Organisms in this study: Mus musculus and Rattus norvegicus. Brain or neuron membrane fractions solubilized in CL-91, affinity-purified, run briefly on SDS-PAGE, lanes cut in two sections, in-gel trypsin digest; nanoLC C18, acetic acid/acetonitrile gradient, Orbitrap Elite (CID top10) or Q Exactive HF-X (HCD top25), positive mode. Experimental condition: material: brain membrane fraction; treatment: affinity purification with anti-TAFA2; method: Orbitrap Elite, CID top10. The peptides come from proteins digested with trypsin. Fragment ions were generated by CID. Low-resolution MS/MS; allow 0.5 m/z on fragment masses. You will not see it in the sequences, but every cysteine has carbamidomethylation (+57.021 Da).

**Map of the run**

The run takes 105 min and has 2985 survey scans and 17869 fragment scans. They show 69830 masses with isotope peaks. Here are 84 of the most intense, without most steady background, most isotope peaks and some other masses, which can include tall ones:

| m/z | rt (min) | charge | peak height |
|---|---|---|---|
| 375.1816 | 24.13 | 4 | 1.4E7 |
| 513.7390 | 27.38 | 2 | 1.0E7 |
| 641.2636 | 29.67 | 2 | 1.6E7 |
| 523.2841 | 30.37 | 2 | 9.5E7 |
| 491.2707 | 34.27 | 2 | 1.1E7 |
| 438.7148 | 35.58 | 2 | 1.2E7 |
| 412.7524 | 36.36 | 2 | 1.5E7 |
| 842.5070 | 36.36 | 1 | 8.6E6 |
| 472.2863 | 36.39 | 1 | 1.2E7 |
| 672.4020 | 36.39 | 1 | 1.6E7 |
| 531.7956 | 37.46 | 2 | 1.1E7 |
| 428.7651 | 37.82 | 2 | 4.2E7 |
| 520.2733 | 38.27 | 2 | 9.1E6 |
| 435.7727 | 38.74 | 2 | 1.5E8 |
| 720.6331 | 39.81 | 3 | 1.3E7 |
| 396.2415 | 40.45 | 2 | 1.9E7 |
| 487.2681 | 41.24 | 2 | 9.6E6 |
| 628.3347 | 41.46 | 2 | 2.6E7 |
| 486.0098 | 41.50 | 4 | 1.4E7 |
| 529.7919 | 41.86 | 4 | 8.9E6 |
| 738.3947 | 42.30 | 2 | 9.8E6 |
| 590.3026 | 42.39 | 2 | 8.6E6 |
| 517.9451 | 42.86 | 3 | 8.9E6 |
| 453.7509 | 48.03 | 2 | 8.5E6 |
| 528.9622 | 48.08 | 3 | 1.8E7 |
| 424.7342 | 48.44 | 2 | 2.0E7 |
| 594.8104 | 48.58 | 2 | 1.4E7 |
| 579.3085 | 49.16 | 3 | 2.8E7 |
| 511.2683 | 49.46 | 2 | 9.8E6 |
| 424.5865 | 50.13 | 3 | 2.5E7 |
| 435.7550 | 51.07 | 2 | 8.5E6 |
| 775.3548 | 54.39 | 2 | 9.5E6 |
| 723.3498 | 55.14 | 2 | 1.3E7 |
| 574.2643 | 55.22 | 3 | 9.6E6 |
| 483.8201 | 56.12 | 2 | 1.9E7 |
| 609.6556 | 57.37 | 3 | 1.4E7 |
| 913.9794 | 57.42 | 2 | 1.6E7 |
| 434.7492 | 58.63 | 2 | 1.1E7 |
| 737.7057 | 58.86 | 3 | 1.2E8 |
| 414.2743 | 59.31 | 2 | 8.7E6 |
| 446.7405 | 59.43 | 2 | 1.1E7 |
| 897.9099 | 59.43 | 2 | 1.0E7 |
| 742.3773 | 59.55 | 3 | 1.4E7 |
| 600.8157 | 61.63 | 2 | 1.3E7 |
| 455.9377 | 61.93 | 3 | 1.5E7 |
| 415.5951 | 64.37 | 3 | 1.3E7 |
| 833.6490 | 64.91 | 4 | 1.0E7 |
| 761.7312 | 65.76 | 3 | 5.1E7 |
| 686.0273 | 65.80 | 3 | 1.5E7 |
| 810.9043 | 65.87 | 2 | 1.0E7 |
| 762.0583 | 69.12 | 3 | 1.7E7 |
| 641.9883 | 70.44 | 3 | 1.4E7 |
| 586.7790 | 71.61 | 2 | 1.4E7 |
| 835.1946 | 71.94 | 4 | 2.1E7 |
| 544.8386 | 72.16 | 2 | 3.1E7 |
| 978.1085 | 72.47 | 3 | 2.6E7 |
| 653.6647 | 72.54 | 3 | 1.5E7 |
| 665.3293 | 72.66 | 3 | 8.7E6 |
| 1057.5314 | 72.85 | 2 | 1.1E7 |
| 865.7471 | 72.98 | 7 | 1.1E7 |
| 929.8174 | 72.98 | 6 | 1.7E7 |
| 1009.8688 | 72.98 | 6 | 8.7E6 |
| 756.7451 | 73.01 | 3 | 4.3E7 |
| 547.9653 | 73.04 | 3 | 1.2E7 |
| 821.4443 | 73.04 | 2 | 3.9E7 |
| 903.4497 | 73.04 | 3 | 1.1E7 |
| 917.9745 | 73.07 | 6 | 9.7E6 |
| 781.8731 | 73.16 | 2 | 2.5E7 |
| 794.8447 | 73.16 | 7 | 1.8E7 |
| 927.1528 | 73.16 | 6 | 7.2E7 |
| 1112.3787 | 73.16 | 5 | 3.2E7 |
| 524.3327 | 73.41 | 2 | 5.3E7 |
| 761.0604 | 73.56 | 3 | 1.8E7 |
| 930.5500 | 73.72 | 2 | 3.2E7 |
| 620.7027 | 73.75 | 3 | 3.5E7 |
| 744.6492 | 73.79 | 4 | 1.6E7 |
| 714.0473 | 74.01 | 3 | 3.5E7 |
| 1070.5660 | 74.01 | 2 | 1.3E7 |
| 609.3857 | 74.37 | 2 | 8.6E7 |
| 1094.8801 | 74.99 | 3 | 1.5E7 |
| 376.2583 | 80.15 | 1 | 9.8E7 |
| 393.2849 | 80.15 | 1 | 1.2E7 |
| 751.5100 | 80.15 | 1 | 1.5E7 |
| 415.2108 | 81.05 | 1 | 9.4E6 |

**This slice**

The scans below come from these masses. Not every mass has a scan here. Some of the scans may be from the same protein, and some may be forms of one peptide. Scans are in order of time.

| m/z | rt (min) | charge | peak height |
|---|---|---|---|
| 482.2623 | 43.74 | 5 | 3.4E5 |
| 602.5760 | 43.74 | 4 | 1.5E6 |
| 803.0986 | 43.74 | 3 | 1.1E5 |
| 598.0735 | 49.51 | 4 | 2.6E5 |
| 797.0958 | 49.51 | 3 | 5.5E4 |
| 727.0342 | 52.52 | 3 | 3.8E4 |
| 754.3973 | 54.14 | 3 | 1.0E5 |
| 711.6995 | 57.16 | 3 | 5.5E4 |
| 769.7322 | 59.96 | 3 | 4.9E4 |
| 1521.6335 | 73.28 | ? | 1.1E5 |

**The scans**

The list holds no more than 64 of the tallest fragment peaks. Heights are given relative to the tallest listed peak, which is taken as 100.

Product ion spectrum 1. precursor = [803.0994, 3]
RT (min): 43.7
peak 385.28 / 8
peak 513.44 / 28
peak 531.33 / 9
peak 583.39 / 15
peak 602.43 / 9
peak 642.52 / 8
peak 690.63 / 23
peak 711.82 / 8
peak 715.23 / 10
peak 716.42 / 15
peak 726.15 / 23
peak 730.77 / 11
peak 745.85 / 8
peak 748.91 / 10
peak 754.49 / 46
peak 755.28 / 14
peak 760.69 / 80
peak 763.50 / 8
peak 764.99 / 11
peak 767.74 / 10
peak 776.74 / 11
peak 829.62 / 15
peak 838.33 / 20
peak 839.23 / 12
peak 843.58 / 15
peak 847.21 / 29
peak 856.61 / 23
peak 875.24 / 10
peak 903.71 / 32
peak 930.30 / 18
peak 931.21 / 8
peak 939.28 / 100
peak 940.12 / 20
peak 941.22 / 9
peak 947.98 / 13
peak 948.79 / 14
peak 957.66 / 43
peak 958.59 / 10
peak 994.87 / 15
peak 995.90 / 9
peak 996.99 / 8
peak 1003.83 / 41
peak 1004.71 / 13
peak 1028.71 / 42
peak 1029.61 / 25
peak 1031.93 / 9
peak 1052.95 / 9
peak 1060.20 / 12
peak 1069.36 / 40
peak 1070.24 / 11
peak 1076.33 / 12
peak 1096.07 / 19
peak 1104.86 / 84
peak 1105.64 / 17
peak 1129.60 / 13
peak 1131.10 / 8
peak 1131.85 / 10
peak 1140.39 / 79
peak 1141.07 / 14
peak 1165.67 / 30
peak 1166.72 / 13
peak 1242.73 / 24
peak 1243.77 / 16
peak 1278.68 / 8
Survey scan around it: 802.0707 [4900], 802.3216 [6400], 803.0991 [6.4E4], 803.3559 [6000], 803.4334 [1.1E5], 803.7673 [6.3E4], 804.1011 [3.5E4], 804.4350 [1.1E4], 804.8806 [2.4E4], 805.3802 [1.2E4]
Marked peaks: 513.44 -> y(4) | 856.61 -> y(7) | 957.66 -> y(8) | 1028.71 -> y(9) | 1165.67 -> y(10) | 583.39 -> y(10)++ | 1278.68 -> y(11) | 847.21 -> y(15)++ | 903.71 -> y(16)++ | 939.28 -> y(17)++ | 1003.83 -> y(18)++ | 1069.36 -> y(19)++ | 1104.86 -> y(20)++ | 1140.39 -> y(21)++ | 760.69 -> y(21)+++ | 531.33 -> b(5) | 602.43 -> b(6) | 843.58 -> b(8) | 1129.60 -> b(11) | 1242.73 -> b(12) | 690.63 -> b(13)++ | 726.15 -> b(14)++ | 776.74 -> b(15)++ | 947.98 -> b(18)++ | 875.24 -> b(17)-H2O++ | 958.59 -> y(8) isotope | 1029.61 -> y(9) isotope | 1166.72 -> y(10) isotope | 1243.77 -> b(12) isotope
Leading candidate: KAAMEALQSQALHATSQQPLRK
ID confidence: 0.99
Other candidates: none

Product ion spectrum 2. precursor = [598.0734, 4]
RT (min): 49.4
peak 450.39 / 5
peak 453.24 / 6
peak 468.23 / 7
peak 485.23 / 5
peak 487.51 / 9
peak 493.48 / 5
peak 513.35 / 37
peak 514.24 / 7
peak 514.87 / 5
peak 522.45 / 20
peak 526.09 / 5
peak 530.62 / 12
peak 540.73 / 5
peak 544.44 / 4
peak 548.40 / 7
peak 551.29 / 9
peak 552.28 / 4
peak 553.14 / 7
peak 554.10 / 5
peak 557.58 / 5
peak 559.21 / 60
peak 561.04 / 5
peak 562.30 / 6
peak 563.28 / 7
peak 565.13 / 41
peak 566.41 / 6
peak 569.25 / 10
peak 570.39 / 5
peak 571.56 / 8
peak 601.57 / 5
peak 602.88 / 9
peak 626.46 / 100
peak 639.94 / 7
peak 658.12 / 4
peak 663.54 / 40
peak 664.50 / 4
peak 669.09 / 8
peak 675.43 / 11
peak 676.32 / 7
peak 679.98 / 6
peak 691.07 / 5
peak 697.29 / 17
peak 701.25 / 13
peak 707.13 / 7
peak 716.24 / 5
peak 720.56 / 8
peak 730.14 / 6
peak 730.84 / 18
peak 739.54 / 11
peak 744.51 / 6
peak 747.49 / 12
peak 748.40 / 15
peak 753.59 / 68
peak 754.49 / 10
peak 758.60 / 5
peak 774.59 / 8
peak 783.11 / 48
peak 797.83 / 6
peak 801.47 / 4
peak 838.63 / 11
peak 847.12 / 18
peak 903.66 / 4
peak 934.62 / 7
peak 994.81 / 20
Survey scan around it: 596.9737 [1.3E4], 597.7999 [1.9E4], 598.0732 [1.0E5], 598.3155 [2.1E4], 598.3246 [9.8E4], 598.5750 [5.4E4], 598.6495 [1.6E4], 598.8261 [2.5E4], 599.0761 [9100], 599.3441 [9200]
Compared with scan 1, this peptide measures about 18.01 Da lighter. The peaks in common include scan 1's y(4) and y(15)++. Moved by the same mass, divided by the ion's charge: scan 1's y(18)++ to 994.81.
Marked peaks: 513.35 -> y(4) | 639.94 -> y(11)++ | 675.43 -> y(12)++ | 739.54 -> y(13)++ | 783.11 -> y(14)++ | 522.45 -> y(14)+++ | 847.12 -> y(15)++ | 565.13 -> y(15)+++ | 602.88 -> y(16)+++ | 994.81 -> y(18)++ | 663.54 -> y(18)+++ | 697.29 -> b(7) | 626.46 -> y(17)+++ or b(18)+++ | 514.24 -> y(4) isotope
Leading candidate: KAAME(-18.01)ALQSQALHATSQQPLRK
ID confidence: 0.80
Other candidates: none

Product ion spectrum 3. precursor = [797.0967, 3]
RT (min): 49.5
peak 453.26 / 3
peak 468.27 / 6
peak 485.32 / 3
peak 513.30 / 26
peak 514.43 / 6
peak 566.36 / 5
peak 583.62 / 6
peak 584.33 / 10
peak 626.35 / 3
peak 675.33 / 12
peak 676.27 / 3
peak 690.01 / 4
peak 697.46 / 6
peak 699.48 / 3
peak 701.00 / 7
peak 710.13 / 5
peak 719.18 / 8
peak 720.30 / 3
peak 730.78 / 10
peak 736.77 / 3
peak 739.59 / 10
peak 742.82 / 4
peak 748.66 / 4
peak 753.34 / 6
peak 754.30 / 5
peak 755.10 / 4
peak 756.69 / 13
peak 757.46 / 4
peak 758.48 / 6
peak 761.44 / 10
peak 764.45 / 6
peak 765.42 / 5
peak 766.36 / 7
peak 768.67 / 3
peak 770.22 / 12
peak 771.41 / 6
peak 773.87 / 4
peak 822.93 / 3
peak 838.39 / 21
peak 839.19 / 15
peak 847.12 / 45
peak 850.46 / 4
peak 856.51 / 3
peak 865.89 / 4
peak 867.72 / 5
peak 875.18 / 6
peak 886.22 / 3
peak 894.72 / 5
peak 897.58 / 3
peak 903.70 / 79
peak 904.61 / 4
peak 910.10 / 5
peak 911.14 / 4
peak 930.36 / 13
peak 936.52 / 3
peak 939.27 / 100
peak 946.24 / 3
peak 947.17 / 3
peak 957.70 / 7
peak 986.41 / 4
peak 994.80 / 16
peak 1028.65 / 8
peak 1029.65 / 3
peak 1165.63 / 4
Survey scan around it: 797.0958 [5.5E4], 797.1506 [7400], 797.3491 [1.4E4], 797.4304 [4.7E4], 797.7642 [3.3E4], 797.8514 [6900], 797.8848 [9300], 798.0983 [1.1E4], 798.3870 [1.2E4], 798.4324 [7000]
Against scan 1, the neutral mass is about 18.01 Da lighter. The peaks in common include scan 1's y(7), y(9), y(10), y(15)++ and y(16)++. Moved by the same mass, divided by the ion's charge: that scan's b(6) to 584.33, y(18)++ to 994.80.
Marked peaks: 856.51 -> y(7) | 1028.65 -> y(9) | 1165.63 -> y(10) | 675.33 -> y(12)++ | 739.59 -> y(13)++ | 847.12 -> y(15)++ | 903.70 -> y(16)++ | 994.80 -> y(18)++ | 584.33 -> b(6) | 697.46 -> b(7) | 566.36 -> b(6)-H2O | 513.30 -> b(5) or y(4) | 730.78 -> y(20)+++ or y(13)-H2O++ | 939.27 -> y(17)++ or b(18)++ | 1029.65 -> y(9) isotope
Leading candidate: KAAME(-18.01)ALQSQALHATSQQPLRK
ID confidence: 0.75
Other candidates: KAAMEALQS(-18.01)QALHATSQQPLRK [0.10]
The peaks do not settle the modification site.

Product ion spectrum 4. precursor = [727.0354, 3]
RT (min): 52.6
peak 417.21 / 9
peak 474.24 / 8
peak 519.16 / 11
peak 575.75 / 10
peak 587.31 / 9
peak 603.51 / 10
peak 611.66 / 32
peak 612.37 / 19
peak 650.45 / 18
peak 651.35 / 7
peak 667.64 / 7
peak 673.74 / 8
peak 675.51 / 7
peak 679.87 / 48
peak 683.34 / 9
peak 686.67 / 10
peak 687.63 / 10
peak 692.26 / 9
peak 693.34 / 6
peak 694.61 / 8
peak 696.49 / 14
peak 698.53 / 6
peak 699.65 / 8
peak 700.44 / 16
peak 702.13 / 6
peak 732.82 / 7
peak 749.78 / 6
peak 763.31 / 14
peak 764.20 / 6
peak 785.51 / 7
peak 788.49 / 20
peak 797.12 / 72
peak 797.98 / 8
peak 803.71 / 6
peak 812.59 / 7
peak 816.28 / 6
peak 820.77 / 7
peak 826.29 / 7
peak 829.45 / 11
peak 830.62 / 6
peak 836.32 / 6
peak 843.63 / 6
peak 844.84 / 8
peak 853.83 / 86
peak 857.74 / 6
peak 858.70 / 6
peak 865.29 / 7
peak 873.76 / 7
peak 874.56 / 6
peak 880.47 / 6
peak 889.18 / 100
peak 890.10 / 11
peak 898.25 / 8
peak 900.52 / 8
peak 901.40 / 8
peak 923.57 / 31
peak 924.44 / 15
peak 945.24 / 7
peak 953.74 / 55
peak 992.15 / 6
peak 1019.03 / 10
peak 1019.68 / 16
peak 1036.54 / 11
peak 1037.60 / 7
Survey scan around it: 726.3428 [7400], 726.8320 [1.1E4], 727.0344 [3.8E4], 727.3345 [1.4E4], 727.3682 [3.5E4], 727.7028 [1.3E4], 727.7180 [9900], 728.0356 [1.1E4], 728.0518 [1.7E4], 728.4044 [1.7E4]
Marked peaks: 829.45 -> y(7) | 900.52 -> y(8) | 575.75 -> y(10)++ | 611.66 -> y(11)++ | 675.51 -> y(12)++ | 797.12 -> y(14)++ | 853.83 -> y(15)++ | 889.18 -> y(16)++ | 953.74 -> y(17)++ | 1019.03 -> y(18)++ | 679.87 -> y(18)+++ | 474.24 -> b(5) | 587.31 -> b(6) | 898.25 -> b(17)++ | 830.62 -> y(7) isotope
Leading candidate: AAMEALQS(+27.99)QALHATSQQPLR
ID confidence: 0.85
Other candidates: none

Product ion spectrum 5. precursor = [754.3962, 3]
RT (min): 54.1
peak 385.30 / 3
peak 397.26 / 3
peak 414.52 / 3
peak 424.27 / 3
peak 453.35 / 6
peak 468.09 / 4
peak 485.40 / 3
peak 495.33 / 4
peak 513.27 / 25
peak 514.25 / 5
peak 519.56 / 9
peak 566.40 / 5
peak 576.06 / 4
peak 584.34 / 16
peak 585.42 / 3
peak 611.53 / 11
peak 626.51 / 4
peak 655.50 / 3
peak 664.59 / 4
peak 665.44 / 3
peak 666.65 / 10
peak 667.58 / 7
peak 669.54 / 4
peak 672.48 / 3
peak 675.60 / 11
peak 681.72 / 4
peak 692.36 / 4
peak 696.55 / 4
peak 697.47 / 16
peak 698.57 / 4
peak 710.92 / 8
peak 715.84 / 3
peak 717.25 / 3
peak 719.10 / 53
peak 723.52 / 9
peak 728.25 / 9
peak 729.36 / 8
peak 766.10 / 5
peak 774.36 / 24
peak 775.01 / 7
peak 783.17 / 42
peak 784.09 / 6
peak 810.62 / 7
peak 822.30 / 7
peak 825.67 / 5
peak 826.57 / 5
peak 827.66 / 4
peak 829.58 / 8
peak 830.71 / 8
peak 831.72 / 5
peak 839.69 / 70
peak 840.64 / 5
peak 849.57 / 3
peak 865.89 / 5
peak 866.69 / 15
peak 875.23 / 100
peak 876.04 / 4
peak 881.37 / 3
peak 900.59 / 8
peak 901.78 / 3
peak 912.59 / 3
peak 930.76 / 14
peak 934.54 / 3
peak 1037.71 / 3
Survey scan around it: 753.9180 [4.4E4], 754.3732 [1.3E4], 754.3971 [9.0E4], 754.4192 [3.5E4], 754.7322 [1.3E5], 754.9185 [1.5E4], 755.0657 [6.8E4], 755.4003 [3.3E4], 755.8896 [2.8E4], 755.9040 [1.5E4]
Relative to scan 4, the neutral mass is about 82.08 Da heavier. The peaks in common include that scan's y(7), y(8), y(11)++ and y(12)++.
Marked peaks: 385.30 -> y(3) | 829.58 -> y(7) | 900.59 -> y(8) | 519.56 -> y(9)++ | 611.53 -> y(11)++ | 675.60 -> y(12)++ | 719.10 -> y(13)++ | 783.17 -> y(14)++ | 839.69 -> y(15)++ | 930.76 -> y(17)++ | 584.34 -> b(6) | 697.47 -> b(7) | 912.59 -> b(9) | 666.65 -> y(12)-H2O++ | 513.27 -> b(5) or y(4) | 875.23 -> y(16)++ or b(17)++ | 585.42 -> b(6) isotope | 698.57 -> b(7) isotope | 901.78 -> y(8) isotope
Leading candidate: KAAME(-18.01)ALQSQALHATSQQPLR
ID confidence: 0.70
Other candidates: KAAMEALQS(-18.01)QALHATSQQPLR [0.05]
The peaks do not settle the modification site.

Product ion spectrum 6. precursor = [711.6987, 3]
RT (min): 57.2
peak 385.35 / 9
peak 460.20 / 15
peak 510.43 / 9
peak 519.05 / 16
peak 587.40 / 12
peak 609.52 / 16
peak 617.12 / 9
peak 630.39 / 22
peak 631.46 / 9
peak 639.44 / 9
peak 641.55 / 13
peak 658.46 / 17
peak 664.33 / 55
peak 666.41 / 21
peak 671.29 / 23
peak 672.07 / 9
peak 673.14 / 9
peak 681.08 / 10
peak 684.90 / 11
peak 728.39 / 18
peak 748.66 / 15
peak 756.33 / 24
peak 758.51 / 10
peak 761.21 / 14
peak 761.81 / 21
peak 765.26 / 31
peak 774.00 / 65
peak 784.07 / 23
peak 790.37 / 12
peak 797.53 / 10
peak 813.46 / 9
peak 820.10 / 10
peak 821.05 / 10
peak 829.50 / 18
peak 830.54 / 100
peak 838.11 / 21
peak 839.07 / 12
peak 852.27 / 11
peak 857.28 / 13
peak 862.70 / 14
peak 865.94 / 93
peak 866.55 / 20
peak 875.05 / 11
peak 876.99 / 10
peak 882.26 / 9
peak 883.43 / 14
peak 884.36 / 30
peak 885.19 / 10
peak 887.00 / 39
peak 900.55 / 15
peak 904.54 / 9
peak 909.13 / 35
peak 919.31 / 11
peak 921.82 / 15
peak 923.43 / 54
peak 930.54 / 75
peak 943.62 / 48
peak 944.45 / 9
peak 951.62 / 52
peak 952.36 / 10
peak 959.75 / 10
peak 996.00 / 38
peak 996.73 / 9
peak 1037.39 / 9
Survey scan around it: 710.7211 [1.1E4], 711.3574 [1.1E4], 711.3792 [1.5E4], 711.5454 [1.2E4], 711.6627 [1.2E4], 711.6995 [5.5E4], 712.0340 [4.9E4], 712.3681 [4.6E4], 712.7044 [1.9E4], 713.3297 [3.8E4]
Relative to scan 4, the neutral mass is about 46.01 Da lighter. The peaks in common include that scan's b(6), y(7) and y(8). Shifted by that mass, divided by the ion's charge: that scan's b(17)++ to 875.05, y(14)++ to 774.00, y(15)++ to 830.54, y(16)++ to 865.94, y(17)++ to 930.54.
Marked peaks: 385.35 -> y(3) | 641.55 -> y(5) | 728.39 -> y(6) | 829.50 -> y(7) | 900.55 -> y(8) | 1037.39 -> y(9) | 774.00 -> y(14)++ | 830.54 -> y(15)++ | 865.94 -> y(16)++ | 930.54 -> y(17)++ | 996.00 -> y(18)++ | 664.33 -> y(18)+++ | 587.40 -> b(6) | 875.05 -> b(17)++ | 923.43 -> b(18)++
Leading candidate: AAMEALQS(-18.01)QALHATSQQPLR
ID confidence: 0.80
Other candidates: none

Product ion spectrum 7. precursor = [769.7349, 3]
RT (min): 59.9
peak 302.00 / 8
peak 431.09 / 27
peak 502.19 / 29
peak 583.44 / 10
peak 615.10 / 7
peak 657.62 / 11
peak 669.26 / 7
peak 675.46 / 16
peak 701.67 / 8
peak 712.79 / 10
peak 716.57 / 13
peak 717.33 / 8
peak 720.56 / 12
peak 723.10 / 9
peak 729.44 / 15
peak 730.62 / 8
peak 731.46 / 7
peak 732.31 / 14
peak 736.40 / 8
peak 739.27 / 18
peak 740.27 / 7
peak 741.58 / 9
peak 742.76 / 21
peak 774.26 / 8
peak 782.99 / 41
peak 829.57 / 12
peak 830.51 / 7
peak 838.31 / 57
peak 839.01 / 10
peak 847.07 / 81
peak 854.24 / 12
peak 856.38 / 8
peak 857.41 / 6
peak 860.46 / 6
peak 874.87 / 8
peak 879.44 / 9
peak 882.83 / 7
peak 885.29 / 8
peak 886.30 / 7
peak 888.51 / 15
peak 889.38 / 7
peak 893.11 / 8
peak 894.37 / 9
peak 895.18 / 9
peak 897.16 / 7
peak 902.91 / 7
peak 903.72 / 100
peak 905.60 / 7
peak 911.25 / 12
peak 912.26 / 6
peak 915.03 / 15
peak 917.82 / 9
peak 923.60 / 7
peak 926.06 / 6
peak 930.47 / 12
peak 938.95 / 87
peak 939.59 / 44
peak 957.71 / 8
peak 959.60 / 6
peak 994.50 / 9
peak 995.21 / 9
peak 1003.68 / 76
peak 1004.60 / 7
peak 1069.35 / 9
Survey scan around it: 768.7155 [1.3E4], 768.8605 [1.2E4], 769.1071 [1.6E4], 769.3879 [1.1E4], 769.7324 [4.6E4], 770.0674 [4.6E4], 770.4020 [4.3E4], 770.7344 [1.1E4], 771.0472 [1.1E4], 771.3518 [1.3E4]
Compared with scan 4, this peptide measures about 128.10 Da heavier. Moved by the same mass, divided by the ion's charge: that scan's y(7) to 957.71 (y(8) here), y(11)++ to 675.46 (y(12)++ here), y(12)++ to 739.27 (y(13)++ here).
Marked peaks: 856.38 -> y(7) | 957.71 -> y(8) | 583.44 -> y(10)++ | 675.46 -> y(12)++ | 739.27 -> y(13)++ | 782.99 -> y(14)++ | 847.07 -> y(15)++ | 903.72 -> y(16)++ | 938.95 -> y(17)++ | 1003.68 -> y(18)++ | 1069.35 -> y(19)++ | 302.00 -> b(3) | 431.09 -> b(4) | 502.19 -> b(5) | 615.10 -> b(6)
Leading candidate: (+27.99)-AAMEALQSQALHATSQQPLRK
ID confidence: 0.85
Other candidates: none

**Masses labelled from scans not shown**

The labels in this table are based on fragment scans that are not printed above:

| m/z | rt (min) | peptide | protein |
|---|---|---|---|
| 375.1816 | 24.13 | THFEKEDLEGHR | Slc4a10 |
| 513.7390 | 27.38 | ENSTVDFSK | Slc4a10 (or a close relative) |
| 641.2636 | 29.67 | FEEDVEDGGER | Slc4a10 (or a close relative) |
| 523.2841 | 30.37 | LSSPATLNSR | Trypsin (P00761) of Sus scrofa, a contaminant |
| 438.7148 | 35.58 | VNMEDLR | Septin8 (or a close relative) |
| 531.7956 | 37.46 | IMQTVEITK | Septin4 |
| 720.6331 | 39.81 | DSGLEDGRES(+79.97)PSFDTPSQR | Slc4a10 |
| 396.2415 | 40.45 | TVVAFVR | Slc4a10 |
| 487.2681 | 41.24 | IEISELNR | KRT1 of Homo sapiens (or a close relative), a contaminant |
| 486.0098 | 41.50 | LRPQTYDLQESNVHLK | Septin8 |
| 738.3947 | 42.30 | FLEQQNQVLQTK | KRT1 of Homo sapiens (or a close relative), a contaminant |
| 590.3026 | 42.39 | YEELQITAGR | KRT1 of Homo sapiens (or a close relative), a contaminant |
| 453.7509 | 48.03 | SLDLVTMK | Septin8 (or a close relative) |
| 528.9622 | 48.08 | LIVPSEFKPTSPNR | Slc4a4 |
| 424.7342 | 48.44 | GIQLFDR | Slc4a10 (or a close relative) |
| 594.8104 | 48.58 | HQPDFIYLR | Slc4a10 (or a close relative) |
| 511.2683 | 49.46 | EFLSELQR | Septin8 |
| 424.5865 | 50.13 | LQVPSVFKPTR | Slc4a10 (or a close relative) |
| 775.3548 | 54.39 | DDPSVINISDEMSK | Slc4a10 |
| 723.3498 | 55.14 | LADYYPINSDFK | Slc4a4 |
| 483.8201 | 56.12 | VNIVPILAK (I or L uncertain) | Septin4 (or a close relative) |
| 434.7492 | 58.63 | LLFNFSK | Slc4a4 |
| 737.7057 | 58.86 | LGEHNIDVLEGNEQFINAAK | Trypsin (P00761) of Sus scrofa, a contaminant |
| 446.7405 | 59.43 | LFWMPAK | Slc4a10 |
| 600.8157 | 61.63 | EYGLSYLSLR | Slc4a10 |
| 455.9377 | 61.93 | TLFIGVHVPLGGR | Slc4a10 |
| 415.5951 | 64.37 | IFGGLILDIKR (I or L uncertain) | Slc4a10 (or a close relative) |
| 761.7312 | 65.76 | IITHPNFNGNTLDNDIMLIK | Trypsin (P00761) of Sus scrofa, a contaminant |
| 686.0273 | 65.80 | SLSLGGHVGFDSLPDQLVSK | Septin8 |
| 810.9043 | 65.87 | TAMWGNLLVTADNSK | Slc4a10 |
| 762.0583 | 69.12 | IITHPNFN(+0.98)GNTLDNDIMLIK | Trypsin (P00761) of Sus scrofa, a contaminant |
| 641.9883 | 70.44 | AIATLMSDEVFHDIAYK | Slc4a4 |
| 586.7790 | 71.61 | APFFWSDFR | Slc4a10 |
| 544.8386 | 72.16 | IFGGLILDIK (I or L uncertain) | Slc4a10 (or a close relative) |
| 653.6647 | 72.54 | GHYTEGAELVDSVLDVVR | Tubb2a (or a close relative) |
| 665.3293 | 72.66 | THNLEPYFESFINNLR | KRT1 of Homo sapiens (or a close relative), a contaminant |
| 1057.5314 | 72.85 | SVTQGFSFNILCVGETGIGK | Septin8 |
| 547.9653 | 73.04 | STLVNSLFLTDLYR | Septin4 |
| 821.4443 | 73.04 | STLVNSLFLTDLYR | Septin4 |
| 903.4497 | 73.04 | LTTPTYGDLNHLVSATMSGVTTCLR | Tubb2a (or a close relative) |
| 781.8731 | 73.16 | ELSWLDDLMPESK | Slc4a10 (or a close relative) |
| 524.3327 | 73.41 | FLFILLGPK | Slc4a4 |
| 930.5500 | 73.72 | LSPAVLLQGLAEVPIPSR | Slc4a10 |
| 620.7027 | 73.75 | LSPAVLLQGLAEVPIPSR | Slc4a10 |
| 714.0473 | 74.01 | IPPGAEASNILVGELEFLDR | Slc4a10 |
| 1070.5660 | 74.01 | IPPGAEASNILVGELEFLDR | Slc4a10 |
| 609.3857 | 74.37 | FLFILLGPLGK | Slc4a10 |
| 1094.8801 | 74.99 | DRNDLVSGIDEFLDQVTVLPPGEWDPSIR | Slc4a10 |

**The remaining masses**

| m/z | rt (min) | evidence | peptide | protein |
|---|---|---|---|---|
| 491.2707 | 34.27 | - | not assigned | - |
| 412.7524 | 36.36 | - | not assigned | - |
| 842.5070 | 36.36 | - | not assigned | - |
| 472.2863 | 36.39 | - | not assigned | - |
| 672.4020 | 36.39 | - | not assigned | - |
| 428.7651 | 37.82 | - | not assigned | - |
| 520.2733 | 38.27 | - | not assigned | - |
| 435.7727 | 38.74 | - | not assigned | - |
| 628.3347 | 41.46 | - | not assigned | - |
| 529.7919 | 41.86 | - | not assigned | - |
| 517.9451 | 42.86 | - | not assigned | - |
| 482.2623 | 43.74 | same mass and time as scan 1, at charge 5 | KAAMEALQSQALHATSQQPLRK | Septin8 |
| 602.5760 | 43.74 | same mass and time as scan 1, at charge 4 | KAAMEALQSQALHATSQQPLRK | Septin8 |
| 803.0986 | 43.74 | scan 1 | KAAMEALQSQALHATSQQPLRK | Septin8 |
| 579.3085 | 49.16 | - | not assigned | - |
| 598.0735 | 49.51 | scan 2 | KAAME(-18.01)ALQSQALHATSQQPLRK (uncertain) | Septin8, if the peptide is right |
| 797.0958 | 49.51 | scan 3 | KAAME(-18.01)ALQSQALHATSQQPLRK (site uncertain) | Septin8 |
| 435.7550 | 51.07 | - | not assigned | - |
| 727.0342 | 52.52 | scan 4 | AAMEALQS(+27.99)QALHATSQQPLR | Septin8 |
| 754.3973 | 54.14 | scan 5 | KAAME(-18.01)ALQSQALHATSQQPLR (uncertain) | Septin8, if the peptide is right |
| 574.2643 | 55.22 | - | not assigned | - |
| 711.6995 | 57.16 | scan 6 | AAMEALQS(-18.01)QALHATSQQPLR (uncertain) | Septin8, if the peptide is right |
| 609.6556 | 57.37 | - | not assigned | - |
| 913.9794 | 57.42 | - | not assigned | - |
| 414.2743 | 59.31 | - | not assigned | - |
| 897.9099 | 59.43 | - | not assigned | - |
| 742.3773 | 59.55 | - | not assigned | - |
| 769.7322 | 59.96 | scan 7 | (+27.99)-AAMEALQSQALHATSQQPLRK | Septin8 |
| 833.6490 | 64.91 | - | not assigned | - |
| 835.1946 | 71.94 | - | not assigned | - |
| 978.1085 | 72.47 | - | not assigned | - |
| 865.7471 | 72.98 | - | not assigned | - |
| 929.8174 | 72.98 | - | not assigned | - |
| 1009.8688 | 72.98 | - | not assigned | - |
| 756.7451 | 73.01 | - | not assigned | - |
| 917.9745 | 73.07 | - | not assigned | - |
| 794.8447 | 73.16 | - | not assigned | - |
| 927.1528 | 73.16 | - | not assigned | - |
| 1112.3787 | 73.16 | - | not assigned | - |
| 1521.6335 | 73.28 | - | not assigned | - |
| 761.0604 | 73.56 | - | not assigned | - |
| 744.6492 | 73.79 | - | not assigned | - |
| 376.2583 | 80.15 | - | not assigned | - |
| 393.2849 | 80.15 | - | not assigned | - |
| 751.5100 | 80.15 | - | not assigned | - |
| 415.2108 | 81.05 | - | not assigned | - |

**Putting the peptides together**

- Scans 1, 3, 4 and 7: 3 peptides of Septin-8 (Septin8, Q8CHH9). These scans cover residues 402-423 of its 429 residues. Scans 2, 5 and 6 may belong here too.